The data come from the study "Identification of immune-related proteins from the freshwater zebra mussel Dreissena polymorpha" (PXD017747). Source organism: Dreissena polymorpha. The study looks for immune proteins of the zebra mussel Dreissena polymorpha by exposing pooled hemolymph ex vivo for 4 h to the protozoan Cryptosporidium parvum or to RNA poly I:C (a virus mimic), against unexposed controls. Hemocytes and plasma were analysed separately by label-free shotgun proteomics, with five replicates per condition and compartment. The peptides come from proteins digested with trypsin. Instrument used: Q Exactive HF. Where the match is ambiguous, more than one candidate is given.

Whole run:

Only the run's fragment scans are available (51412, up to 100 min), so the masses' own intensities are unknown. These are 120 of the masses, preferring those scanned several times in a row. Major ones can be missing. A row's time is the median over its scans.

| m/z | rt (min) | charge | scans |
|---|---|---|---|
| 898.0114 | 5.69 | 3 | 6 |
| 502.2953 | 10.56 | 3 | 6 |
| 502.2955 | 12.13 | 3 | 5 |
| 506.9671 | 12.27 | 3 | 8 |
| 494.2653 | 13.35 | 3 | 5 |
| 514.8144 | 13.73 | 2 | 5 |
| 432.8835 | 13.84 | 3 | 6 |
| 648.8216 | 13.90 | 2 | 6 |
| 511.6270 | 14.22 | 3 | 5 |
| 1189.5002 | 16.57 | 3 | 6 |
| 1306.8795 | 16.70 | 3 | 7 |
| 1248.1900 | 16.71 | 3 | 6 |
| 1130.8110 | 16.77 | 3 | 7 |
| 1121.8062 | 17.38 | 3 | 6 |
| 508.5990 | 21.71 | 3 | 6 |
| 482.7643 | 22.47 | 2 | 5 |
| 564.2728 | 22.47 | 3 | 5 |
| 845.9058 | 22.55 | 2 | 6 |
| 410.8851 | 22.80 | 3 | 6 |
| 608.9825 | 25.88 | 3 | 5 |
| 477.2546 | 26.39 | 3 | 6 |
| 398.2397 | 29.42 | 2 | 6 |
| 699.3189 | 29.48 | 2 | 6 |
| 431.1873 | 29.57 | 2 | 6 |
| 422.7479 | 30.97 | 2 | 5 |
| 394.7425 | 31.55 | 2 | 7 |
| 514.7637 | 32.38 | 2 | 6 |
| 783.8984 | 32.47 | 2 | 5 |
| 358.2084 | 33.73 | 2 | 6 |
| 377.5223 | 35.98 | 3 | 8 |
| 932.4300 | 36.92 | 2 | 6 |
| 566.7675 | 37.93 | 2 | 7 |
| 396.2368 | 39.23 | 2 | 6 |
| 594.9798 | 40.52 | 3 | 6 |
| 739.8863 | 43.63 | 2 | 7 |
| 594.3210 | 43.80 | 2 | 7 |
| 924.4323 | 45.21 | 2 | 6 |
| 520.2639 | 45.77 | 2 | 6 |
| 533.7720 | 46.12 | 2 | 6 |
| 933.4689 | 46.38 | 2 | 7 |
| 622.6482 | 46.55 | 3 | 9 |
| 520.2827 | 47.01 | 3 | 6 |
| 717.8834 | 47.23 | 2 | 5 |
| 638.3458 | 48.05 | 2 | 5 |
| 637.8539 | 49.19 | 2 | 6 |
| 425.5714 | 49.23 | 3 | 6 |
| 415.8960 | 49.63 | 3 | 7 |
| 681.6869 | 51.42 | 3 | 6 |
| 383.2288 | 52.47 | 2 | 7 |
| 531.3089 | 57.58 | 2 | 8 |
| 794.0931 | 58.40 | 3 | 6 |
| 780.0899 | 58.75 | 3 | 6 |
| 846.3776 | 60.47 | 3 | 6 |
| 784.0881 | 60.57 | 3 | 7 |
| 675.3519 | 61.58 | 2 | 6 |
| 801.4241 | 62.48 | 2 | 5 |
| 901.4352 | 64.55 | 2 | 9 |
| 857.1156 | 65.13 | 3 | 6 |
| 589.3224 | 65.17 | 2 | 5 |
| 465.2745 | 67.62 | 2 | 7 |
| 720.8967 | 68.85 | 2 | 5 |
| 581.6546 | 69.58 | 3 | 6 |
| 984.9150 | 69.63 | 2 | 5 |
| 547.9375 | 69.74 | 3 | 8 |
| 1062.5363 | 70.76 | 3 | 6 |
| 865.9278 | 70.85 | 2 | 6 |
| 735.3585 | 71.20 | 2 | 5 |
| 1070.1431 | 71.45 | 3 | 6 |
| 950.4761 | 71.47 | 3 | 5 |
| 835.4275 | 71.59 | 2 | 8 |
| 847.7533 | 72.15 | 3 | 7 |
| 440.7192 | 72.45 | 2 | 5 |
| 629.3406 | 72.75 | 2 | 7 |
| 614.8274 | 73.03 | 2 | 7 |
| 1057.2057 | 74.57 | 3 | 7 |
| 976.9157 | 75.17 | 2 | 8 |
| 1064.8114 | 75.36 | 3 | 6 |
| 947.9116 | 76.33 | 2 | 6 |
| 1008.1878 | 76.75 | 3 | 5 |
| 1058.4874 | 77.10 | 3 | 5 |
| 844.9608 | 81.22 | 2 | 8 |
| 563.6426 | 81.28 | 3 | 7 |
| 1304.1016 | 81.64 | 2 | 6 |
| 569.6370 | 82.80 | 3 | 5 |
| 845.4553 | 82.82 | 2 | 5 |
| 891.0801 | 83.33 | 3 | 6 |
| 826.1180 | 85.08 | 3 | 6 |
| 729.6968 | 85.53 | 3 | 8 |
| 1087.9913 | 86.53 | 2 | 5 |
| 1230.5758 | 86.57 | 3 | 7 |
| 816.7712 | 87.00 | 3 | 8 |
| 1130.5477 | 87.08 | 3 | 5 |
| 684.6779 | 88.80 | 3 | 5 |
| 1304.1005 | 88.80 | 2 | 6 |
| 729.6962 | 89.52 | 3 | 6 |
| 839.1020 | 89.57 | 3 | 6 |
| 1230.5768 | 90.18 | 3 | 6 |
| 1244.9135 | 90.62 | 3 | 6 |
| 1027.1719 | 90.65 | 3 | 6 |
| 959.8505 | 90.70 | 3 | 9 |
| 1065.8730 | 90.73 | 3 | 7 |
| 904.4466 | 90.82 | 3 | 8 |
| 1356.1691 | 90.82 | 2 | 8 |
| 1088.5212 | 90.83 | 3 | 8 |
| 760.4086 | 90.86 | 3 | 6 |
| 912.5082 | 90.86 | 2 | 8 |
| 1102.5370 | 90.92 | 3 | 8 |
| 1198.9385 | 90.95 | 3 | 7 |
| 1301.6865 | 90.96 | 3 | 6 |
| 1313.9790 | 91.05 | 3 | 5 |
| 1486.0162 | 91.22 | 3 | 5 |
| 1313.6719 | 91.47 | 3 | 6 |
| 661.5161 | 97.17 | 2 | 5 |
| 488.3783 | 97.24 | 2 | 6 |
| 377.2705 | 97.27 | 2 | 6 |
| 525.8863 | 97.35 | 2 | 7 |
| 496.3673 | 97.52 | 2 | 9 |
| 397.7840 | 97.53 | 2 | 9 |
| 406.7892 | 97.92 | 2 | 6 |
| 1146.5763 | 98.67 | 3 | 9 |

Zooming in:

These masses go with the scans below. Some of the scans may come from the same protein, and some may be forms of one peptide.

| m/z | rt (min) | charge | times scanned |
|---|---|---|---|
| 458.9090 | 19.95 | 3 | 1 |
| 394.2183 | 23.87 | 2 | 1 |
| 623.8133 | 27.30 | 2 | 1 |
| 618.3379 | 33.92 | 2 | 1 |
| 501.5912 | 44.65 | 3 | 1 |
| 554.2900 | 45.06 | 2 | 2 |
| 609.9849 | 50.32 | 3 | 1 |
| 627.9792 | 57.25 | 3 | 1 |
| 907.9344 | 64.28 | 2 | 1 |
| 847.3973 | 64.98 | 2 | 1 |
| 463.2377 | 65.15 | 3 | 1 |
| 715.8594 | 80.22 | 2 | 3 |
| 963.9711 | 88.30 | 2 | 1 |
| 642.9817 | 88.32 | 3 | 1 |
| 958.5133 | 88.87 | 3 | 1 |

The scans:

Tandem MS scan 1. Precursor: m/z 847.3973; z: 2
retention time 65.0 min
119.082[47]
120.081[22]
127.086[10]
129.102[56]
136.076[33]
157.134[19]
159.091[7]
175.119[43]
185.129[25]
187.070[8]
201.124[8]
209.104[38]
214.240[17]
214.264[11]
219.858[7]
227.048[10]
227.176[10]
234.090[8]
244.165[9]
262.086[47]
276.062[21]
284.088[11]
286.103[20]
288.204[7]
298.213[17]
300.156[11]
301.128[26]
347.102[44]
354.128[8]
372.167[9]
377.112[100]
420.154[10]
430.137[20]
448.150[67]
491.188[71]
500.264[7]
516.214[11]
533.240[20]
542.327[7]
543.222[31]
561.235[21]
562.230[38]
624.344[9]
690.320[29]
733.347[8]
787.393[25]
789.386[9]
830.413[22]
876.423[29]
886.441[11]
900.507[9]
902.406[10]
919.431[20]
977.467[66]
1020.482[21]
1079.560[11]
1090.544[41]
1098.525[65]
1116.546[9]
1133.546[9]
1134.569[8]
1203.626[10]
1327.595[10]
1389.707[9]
Top candidate: unidentified

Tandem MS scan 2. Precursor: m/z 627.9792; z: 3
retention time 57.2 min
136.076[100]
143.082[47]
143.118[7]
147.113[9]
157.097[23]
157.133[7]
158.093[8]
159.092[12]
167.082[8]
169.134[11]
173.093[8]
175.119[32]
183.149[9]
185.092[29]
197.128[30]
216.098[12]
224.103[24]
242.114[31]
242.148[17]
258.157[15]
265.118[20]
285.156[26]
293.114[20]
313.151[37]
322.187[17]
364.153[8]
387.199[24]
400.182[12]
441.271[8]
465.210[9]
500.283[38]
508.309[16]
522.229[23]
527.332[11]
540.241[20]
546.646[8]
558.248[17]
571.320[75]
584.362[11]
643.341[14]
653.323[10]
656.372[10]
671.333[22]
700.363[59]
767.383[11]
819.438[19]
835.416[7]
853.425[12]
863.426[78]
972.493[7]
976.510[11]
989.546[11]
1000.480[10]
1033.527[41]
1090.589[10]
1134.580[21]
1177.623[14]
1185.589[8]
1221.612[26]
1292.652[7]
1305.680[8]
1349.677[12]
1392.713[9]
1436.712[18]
Top candidate: unassigned

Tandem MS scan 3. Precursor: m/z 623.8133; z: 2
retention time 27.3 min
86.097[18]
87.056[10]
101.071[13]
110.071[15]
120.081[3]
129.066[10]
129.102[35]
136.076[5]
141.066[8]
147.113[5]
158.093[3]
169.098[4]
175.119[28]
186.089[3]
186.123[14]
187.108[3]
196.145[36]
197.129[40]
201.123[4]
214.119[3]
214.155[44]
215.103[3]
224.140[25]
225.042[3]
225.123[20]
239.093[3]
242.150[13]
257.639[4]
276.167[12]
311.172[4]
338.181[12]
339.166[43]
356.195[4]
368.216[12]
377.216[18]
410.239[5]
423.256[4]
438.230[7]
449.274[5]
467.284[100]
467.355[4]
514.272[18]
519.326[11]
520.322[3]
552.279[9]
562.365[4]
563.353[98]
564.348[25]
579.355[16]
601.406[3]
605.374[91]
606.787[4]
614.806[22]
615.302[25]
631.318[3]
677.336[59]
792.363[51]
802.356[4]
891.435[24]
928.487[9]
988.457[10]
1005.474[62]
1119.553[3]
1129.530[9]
Top candidate: QLNVDYHTTR
Posterior probability: 99%
From: Integral membrane protein 2 (DPMN_134260, A0A9D4FZT3)
Fragment assignments: 175.119 = y1 | 276.167 = y2 | 377.216 = y3 | 514.272 = y4 | 677.336 = y5 | 792.363 = y6 | 891.435 = y7 | 1005.474 = y8 | 242.150 = b2 | 356.195 = b3 | 158.093 = y1-NH3 | 988.457 = y8-NH3 | 224.140 = b2-H2O | 225.123 = b2-NH3 | 338.181 = b3-H2O | 438.230 = b4-NH3 | 552.279 = b5-H2O | 101.071 = a1 | 214.155 = a2 | 614.806 = p-H2O++ | 615.302 = p-NH3++ | 186.123 = NV-CO internal | 187.108 = VD-CO internal | 214.119 = NV internal | 215.103 = VD internal | 86.097 = immonium L/I | 87.056 = immonium N | 110.071 = immonium H | 136.076 = immonium Y

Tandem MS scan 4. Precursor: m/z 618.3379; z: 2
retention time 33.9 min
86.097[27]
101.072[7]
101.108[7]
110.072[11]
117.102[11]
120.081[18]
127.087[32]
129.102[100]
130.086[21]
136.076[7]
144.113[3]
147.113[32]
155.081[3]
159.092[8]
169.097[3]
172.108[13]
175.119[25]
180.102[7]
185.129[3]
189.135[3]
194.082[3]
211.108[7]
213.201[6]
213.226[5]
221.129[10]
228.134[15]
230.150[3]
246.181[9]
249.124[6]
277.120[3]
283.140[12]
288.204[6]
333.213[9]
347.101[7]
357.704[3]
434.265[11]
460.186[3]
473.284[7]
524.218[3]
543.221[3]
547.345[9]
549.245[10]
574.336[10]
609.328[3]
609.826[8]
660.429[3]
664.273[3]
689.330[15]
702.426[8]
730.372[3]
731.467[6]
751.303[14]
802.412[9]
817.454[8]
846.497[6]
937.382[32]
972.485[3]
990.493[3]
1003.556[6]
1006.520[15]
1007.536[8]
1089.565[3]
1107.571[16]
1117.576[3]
Top candidate: KTC[+57.0215]DALLTSVK
Posterior probability: 99%
From: proton-translocating NAD(P)(+) transhydrogenase (DPMN_022561, A0A9D4SBT4)
Fragment assignments: 147.113 = y1 | 246.181 = y2 | 333.213 = y3 | 434.265 = y4 | 547.345 = y5 | 660.429 = y6 | 731.467 = y7 | 846.497 = y8 | 1006.520 = y9 | 1107.571 = y10 | 230.150 = b2 | 689.330 = b6 | 802.412 = b7 | 990.493 = b9 | 1089.565 = b10 | 129.102 = y1-H2O | 130.086 = y1-NH3 | 972.485 = b9-H2O | 101.108 = a1 | 609.328 = p-H2O++ | 609.826 = p-NH3++ | 347.101 = C[+57.0215]DA internal | 460.186 = C[+57.0215]DAL internal | 86.097 = immonium L/I

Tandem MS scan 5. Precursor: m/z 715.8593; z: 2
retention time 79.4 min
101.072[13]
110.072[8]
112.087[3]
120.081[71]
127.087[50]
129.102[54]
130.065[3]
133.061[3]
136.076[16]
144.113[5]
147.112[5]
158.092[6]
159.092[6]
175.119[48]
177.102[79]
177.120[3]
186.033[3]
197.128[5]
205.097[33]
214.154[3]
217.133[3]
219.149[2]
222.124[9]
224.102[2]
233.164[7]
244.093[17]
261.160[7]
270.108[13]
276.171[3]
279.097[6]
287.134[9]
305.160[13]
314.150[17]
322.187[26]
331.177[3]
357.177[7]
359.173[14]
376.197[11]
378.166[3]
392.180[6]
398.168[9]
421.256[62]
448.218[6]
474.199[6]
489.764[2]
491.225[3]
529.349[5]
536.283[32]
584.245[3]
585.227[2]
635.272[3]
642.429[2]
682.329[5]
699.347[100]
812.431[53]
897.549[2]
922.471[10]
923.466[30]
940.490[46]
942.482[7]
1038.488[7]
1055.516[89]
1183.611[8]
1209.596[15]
Top candidate: GFK[+43.0058]DQIYDVFR
Posterior probability: 85%
From: RNA helicase (DPMN_140832, A0A9D4G8B3)
Fragment assignments: 175.119 = y1 | 322.187 = y2 | 421.256 = y3 | 536.283 = y4 | 699.347 = y5 | 812.431 = y6 | 940.490 = y7 | 1055.516 = y8 | 205.097 = b2 | 376.197 = b3 | 491.225 = b4 | 448.218 = b7++ | 158.092 = y1-NH3 | 305.160 = y2-NH3 | 922.471 = y7-H2O | 923.466 = y7-NH3 | 1038.488 = y8-NH3 | 1209.596 = y9-NH3 | 359.173 = b3-NH3 | 474.199 = b4-NH3 | 177.102 = a2 | 244.093 = DQ internal | 279.097 = YD internal | 287.134 = K[+43.0058]D internal | 357.177 = DQI internal | 378.166 = YDV internal | 392.180 = IYD internal | 101.072 = immonium Q | 112.087 = immonium R-NH3 | 120.081 = immonium F | 136.076 = immonium Y

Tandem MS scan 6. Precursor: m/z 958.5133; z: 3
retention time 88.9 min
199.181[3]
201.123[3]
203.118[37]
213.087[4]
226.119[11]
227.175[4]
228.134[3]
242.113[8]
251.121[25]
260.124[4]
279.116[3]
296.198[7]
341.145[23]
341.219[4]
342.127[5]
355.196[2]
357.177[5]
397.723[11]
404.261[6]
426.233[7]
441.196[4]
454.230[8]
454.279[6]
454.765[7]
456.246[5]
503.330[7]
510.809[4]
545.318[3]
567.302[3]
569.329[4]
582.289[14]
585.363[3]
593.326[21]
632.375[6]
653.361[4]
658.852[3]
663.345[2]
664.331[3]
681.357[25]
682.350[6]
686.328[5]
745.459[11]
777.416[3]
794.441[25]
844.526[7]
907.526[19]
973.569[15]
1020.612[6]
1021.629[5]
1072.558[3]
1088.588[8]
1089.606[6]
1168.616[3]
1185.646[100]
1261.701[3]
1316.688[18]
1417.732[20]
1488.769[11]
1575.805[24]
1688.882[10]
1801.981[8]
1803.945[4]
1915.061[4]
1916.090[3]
Top candidate: FMPQDIQVILLSATMPDEVLEVTKR
Posterior probability: 99%
From: RNA helicase (DPMN_140832, A0A9D4G8B3)
Fragment assignments: 404.261 = y3 | 503.330 = y4 | 632.375 = y5 | 745.459 = y6 | 844.526 = y7 | 973.569 = y8 | 1088.588 = y9 | 593.326 = y10++ | 1316.688 = y11 | 658.852 = y11++ | 1417.732 = y12 | 1488.769 = y13 | 1575.805 = y14 | 1801.981 = y16 | 1915.061 = y17 | 279.116 = b2 | 1072.558 = b9 | 1185.646 = b10 | 1688.882 = b15 | 1168.616 = b10-NH3 | 251.121 = a2 | 199.181 = IL-CO internal | 201.123 = LS internal | 213.087 = PD internal | 226.119 = PQ internal | 227.175 = IL internal | 228.134 = QV internal | 242.113 = SAT-H2O internal | 260.124 = SAT internal | 341.145 = PQD internal | 341.219 = IQV internal | 342.127 = PDE internal | 357.177 = QDI internal | 441.196 = PDEV internal | 454.230 = PQDI internal | 456.246 = DIQV internal | 582.289 = PQDIQ internal | 681.357 = PQDIQV internal

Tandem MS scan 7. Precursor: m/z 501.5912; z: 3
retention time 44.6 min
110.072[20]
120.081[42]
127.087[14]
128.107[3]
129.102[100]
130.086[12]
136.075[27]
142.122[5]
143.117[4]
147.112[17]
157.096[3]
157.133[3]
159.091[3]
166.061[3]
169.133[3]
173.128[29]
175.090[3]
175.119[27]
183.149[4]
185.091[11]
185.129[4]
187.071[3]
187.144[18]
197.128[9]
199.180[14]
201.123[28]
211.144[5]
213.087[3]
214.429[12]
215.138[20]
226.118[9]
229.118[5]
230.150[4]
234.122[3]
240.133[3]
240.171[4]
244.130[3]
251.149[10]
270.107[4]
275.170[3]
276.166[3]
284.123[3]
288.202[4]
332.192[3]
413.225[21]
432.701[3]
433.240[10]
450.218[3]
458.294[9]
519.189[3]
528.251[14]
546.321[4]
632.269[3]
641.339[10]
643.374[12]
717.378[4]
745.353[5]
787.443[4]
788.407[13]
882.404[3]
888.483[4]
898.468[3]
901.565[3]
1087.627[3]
Top candidate: TKDLEQFLDHTR
Posterior probability: 99%
From: Uncharacterized protein (DPMN_118002, A0A9D4JL97)
Fragment assignments: 175.119 = y1 | 276.166 = y2 | 413.225 = y3 | 528.251 = y4 | 641.339 = y5 | 788.407 = y6 | 230.150 = b2 | 450.218 = y7-NH3++ | 110.072 = immonium H | 120.081 = immonium F
Apparently also in the isolation window: ILDKC[+57.0215]DLPLTGQK, charge 3, m/z 500.94; its peaks: 147.112 = y1 | 275.170 = y2 | 332.192 = y3 | 433.240 = y4 | 546.321 = y5 | 643.374 = y6 | 745.353 = b6

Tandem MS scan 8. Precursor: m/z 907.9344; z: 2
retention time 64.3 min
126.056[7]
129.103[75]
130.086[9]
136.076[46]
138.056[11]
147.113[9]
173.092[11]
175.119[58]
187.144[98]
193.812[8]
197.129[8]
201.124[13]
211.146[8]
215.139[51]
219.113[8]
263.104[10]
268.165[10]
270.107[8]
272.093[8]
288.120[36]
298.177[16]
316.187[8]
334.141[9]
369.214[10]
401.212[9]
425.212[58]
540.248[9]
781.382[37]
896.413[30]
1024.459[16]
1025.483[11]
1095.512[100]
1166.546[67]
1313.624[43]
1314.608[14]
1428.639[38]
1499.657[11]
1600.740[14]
Top candidate: TLTADFAAQDQLDSYR
Posterior probability: 99%
From: RRM domain-containing protein (DPMN_178110, A0A9D4E9Z9)
Fragment assignments: 175.119 = y1 | 425.212 = y3 | 540.248 = y4 | 781.382 = y6 | 896.413 = y7 | 1024.459 = y8 | 1095.512 = y9 | 1166.546 = y10 | 1313.624 = y11 | 1428.639 = y12 | 1499.657 = y13 | 1600.740 = y14 | 215.139 = b2 | 316.187 = b3 | 197.129 = b2-H2O | 298.177 = b3-H2O | 369.214 = b4-H2O | 187.144 = a2 | 173.092 = TA internal | 219.113 = FA internal | 263.104 = DF internal | 270.107 = TAD-H2O internal | 288.120 = TAD internal | 334.141 = ADF internal | 136.076 = immonium Y

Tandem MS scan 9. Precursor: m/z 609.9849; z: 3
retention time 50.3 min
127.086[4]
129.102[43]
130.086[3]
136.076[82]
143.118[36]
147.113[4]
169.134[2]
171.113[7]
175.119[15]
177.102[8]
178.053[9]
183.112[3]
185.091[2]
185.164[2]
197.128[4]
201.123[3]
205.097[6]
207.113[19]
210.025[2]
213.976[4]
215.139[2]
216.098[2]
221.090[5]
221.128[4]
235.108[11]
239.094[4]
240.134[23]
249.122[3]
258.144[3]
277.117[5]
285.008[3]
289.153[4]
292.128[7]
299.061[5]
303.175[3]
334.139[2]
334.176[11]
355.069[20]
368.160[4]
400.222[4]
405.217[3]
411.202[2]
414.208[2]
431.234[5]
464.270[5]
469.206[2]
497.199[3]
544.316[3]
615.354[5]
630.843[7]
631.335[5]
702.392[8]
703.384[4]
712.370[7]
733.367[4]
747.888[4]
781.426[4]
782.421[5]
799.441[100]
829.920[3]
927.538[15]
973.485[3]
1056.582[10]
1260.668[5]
Top candidate: none found

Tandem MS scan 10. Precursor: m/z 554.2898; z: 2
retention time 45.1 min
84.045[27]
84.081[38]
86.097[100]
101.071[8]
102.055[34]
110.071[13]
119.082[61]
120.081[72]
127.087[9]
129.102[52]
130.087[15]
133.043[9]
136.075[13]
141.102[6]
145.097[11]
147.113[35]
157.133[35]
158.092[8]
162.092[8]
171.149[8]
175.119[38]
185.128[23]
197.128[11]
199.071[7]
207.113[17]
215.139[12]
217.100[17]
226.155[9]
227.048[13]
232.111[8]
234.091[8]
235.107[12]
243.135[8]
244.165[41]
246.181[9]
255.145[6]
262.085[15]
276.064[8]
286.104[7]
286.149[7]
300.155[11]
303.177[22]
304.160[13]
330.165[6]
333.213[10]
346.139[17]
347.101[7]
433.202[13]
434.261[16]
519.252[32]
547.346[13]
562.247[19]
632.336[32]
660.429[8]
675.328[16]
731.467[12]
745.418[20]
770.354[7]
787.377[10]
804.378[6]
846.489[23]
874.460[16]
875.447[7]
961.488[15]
Compared with scan 4, the neutral mass is about 128.10 Da lighter. Shared peaks include that scan's y1, y2, y3, y4, y5, y6, y7 and y8.
Top candidate: TC[+57.0215]DALLTSVK
Posterior probability: 99%
From: proton-translocating NAD(P)(+) transhydrogenase (DPMN_022561, A0A9D4SBT4)
Fragment assignments: 147.113 = y1 | 246.181 = y2 | 333.213 = y3 | 434.261 = y4 | 547.346 = y5 | 660.429 = y6 | 731.467 = y7 | 846.489 = y8 | 262.085 = b2 | 129.102 = y1-H2O | 130.087 = y1-NH3 | 234.091 = a2 | 300.155 = DAL internal | 347.101 = C[+57.0215]DA internal | 84.081 = immonium K-NH3 | 86.097 = immonium L/I | 133.043 = immonium C(cam)
Apparently also in the isolation window: QLREMEAELEEER, charge 3, m/z 554.60; its peaks: 175.119 = y1 | 304.160 = y2 | 433.202 = y3 | 562.247 = y4 | 675.328 = y5 | 787.377 = b6 | 804.378 = y6

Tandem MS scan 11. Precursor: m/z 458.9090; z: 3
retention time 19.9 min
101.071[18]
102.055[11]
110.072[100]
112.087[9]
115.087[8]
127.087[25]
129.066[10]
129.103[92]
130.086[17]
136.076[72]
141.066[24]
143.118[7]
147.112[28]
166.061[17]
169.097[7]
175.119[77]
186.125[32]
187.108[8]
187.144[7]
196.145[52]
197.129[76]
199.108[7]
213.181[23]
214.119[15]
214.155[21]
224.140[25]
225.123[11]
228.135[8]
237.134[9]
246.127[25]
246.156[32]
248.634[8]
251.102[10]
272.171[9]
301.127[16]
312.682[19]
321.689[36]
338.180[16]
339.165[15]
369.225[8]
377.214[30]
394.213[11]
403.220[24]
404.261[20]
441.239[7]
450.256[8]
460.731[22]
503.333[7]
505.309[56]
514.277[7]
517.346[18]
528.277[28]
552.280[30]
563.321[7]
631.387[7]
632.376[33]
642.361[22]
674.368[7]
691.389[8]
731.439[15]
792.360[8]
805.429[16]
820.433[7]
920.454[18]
Relative to scan 3, this peptide measures about 128.09 Da heavier. Moved by the same mass: scan 3's y2 to 404.261 (y3 here), y3 to 505.309 (y4 here), y4 to 642.361 (y5 here), y5 to 805.429 (y6 here), y6 to 920.454 (y7 here).
Top candidate: QLNVDYHTTRK
Posterior probability: 99%
From: Integral membrane protein 2 (DPMN_134260, A0A9D4FZT3)
Fragment assignments: 147.112 = y1 | 404.261 = y3 | 505.309 = y4 | 642.361 = y5 | 321.689 = y5++ | 805.429 = y6 | 403.220 = y6++ | 920.454 = y7 | 460.731 = y7++ | 129.103 = y1-H2O | 130.086 = y1-NH3 | 312.682 = y5-H2O++ | 394.213 = y6-H2O++ | 224.140 = b2-H2O | 225.123 = b2-NH3 | 338.180 = b3-H2O | 339.165 = b3-NH3 | 552.280 = b5-H2O | 101.071 = a1 | 214.155 = a2 | 186.125 = NV-CO internal | 214.119 = NV internal | 228.135 = LN internal | 301.127 = YH internal | 110.072 = immonium H | 112.087 = immonium R-NH3 | 136.076 = immonium Y

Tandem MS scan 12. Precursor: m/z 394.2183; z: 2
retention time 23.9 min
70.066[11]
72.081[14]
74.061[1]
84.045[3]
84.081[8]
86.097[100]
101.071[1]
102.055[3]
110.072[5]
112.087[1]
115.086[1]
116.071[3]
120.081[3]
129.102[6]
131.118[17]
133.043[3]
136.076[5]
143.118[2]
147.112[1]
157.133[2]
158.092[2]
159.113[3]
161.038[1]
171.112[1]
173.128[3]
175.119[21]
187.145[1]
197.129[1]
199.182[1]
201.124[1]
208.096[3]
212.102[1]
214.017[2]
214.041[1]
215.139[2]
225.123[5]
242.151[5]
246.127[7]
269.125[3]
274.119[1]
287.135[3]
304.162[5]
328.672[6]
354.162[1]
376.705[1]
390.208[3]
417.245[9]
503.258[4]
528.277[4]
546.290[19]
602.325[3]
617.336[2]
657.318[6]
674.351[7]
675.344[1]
Top candidate: GALELER
Posterior probability: 30%
Alternative assignments: GALEIER (confidence 30%)
Leucine and isoleucine cannot be told apart here.
From: Intersectin 1 (SH3 domain protein) (DPMN_052598, A0A9D4HPG9), if the peptide is right
Fragment assignments under the best match: 175.119 = y1 | 304.162 = y2 | 417.245 = y3 | 546.290 = y4 | 242.151 = b3 | 158.092 = y1-NH3 | 287.135 = y2-NH3 | 528.277 = y4-H2O | 101.071 = a2 | 84.045 = immonium E-H2O | 86.097 = immonium L/I | 102.055 = immonium E | 112.087 = immonium R-NH3

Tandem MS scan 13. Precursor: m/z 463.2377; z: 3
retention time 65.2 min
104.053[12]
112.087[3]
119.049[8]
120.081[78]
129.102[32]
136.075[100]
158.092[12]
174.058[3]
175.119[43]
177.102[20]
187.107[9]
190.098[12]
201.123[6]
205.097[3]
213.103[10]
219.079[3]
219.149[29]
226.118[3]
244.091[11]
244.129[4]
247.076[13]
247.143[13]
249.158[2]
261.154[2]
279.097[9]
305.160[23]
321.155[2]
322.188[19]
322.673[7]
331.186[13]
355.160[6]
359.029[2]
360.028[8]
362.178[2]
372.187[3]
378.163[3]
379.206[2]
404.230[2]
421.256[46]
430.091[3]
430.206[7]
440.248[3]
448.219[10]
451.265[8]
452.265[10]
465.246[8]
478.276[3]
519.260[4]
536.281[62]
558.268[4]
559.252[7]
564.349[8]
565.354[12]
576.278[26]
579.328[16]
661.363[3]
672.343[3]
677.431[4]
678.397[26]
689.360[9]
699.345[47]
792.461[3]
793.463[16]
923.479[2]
Against scan 5, the neutral mass is about 43.01 Da lighter. The peaks in common include that scan's b2, y1, y2, y3, y4 and y5. Shifted by that mass: scan 5's b4 to 448.219.
Top candidate: GFKDQIYDVFR
Posterior probability: 99%
From: RNA helicase (DPMN_140832, A0A9D4G8B3)
Fragment assignments: 175.119 = y1 | 322.188 = y2 | 421.256 = y3 | 536.281 = y4 | 699.345 = y5 | 205.097 = b2 | 448.219 = b4 | 576.278 = b5 | 689.360 = b6 | 158.092 = y1-NH3 | 305.160 = y2-NH3 | 404.230 = y3-NH3 | 519.260 = y4-NH3 | 430.206 = b4-H2O | 558.268 = b5-H2O | 559.252 = b5-NH3 | 177.102 = a2 | 661.363 = a6 | 219.149 = VF-CO internal | 244.091 = DQ internal | 244.129 = KD internal | 247.143 = VF internal | 279.097 = YD internal | 372.187 = KDQ internal | 378.163 = YDV internal | 112.087 = immonium R-NH3 | 120.081 = immonium F | 136.075 = immonium Y
Apparently also in the isolation window: MDILLYR, charge 2, m/z 462.25; its peaks: 247.076 = b2 | 451.265 = y3 | 564.349 = y4 | 677.431 = y5 | 792.461 = y6

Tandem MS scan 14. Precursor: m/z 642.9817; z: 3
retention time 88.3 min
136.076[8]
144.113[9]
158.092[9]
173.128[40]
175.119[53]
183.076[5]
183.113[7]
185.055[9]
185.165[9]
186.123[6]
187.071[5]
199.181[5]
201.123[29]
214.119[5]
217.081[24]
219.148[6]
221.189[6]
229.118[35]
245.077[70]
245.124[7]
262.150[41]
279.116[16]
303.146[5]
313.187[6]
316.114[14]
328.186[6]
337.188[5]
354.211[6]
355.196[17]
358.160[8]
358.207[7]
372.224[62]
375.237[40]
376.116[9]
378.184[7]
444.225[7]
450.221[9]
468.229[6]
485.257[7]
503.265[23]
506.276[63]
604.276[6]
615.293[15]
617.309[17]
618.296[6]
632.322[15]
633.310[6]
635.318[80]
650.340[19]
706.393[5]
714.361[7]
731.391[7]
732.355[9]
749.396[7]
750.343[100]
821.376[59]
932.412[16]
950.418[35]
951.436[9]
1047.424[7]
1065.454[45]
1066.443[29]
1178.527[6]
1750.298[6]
Top candidate: SIK[+43.0058]MFVLDEADEMLSR
Posterior probability: 90%
From: RNA helicase (DPMN_140832, A0A9D4G8B3)
Fragment assignments: 175.119 = y1 | 262.150 = y2 | 375.237 = y3 | 506.276 = y4 | 635.318 = y5 | 750.343 = y6 | 821.376 = y7 | 950.418 = y8 | 1065.454 = y9 | 1178.527 = y10 | 201.123 = b2 | 372.224 = b3 | 503.265 = b4 | 650.340 = b5 | 749.396 = b6 | 158.092 = y1-NH3 | 245.124 = y2-NH3 | 358.207 = y3-NH3 | 617.309 = y5-H2O | 618.296 = y5-NH3 | 932.412 = y8-H2O | 1047.424 = y9-H2O | 183.113 = b2-H2O | 354.211 = b3-H2O | 355.196 = b3-NH3 | 485.257 = b4-H2O | 632.322 = b5-H2O | 633.310 = b5-NH3 | 731.391 = b6-H2O | 173.128 = a2 | 187.071 = AD internal | 217.081 = DE-CO internal | 229.118 = LD internal | 245.077 = DE internal | 279.116 = MF internal | 303.146 = K[+43.0058]M internal | 316.114 = DEA internal | 328.186 = VLD internal | 358.160 = LDE internal | 376.116 = DEM internal | 378.184 = MFV internal

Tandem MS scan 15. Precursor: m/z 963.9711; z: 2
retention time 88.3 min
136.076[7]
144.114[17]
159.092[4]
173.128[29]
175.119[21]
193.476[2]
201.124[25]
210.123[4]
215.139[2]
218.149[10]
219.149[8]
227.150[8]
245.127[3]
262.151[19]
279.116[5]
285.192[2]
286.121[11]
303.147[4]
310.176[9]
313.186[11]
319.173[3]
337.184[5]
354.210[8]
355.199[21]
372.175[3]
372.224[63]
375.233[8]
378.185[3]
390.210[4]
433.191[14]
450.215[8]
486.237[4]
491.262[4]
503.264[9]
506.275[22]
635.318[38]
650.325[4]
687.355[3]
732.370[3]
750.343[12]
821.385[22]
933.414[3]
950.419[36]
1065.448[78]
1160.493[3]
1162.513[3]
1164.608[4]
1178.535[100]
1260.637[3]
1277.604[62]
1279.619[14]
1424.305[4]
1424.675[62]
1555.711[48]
Same neutral mass as scan 14, in a different charge state and at about the same time. Shared peaks include that scan's y3, y4, y5, y6, y7, y8, y9 and y10.
Top candidate: SIK[+43.0058]MFVLDEADEMLSR
Posterior probability: 90%
From: RNA helicase (DPMN_140832, A0A9D4G8B3)
Fragment assignments: 175.119 = y1 | 262.151 = y2 | 375.233 = y3 | 506.275 = y4 | 635.318 = y5 | 750.343 = y6 | 821.385 = y7 | 950.419 = y8 | 1065.448 = y9 | 1178.535 = y10 | 1277.604 = y11 | 1424.675 = y12 | 1555.711 = y13 | 201.124 = b2 | 372.224 = b3 | 503.264 = b4 | 650.325 = b5 | 245.127 = y2-NH3 | 354.210 = b3-H2O | 355.199 = b3-NH3 | 486.237 = b4-NH3 | 732.370 = b6-NH3 | 173.128 = a2 | 279.116 = MF internal | 285.192 = IK[+43.0058] internal | 303.147 = K[+43.0058]M internal | 378.185 = MFV internal | 450.215 = K[+43.0058]MF internal

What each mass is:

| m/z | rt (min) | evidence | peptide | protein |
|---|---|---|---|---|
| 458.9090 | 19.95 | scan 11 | QLNVDYHTTRK | Integral membrane protein 2 (A0A9D4FZT3) |
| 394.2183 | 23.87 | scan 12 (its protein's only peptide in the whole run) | GALELER (only a guess) | Intersectin 1 (SH3 domain protein) (A0A9D4HPG9), if the peptide is right (rests on one peptide) |
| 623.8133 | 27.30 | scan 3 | QLNVDYHTTR | Integral membrane protein 2 (A0A9D4FZT3) |
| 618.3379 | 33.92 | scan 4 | KTC[+57.0215]DALLTSVK | proton-translocating NAD(P)(+) transhydrogenase (A0A9D4SBT4) |
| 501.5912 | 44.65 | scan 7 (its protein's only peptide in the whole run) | TKDLEQFLDHTR | Uncharacterized protein (A0A9D4JL97) (rests on one peptide) |
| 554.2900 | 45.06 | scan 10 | TC[+57.0215]DALLTSVK | proton-translocating NAD(P)(+) transhydrogenase (A0A9D4SBT4) |
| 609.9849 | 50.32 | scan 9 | unassigned | - |
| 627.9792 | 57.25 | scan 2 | unassigned | - |
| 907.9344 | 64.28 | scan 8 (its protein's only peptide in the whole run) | TLTADFAAQDQLDSYR | RRM domain-containing protein (A0A9D4E9Z9) (rests on one peptide) |
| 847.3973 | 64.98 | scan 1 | unassigned | - |
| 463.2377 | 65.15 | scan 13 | GFKDQIYDVFR | RNA helicase (A0A9D4G8B3) |
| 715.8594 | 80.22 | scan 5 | GFK[+43.0058]DQIYDVFR | RNA helicase (A0A9D4G8B3) |
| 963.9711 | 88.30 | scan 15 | SIK[+43.0058]MFVLDEADEMLSR | RNA helicase (A0A9D4G8B3) |
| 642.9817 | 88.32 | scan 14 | SIK[+43.0058]MFVLDEADEMLSR | RNA helicase (A0A9D4G8B3) |
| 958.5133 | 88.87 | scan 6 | FMPQDIQVILLSATMPDEVLEVTKR | RNA helicase (A0A9D4G8B3) |

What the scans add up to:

- Scans 3 and 11: 2 peptides of Integral membrane protein 2 (DPMN_134260, A0A9D4FZT3). These scans cover residues 37-47 of its 266 residues.
- Scans 4 and 10: 2 peptides of proton-translocating NAD(P)(+) transhydrogenase (DPMN_022561, A0A9D4SBT4). These scans cover residues 166-176 of its 181 residues.
- Scans 5, 6, 13, 14 and 15: 3 peptides of RNA helicase (DPMN_140832, A0A9D4G8B3). These scans cover residues 178-229 of its 409 residues.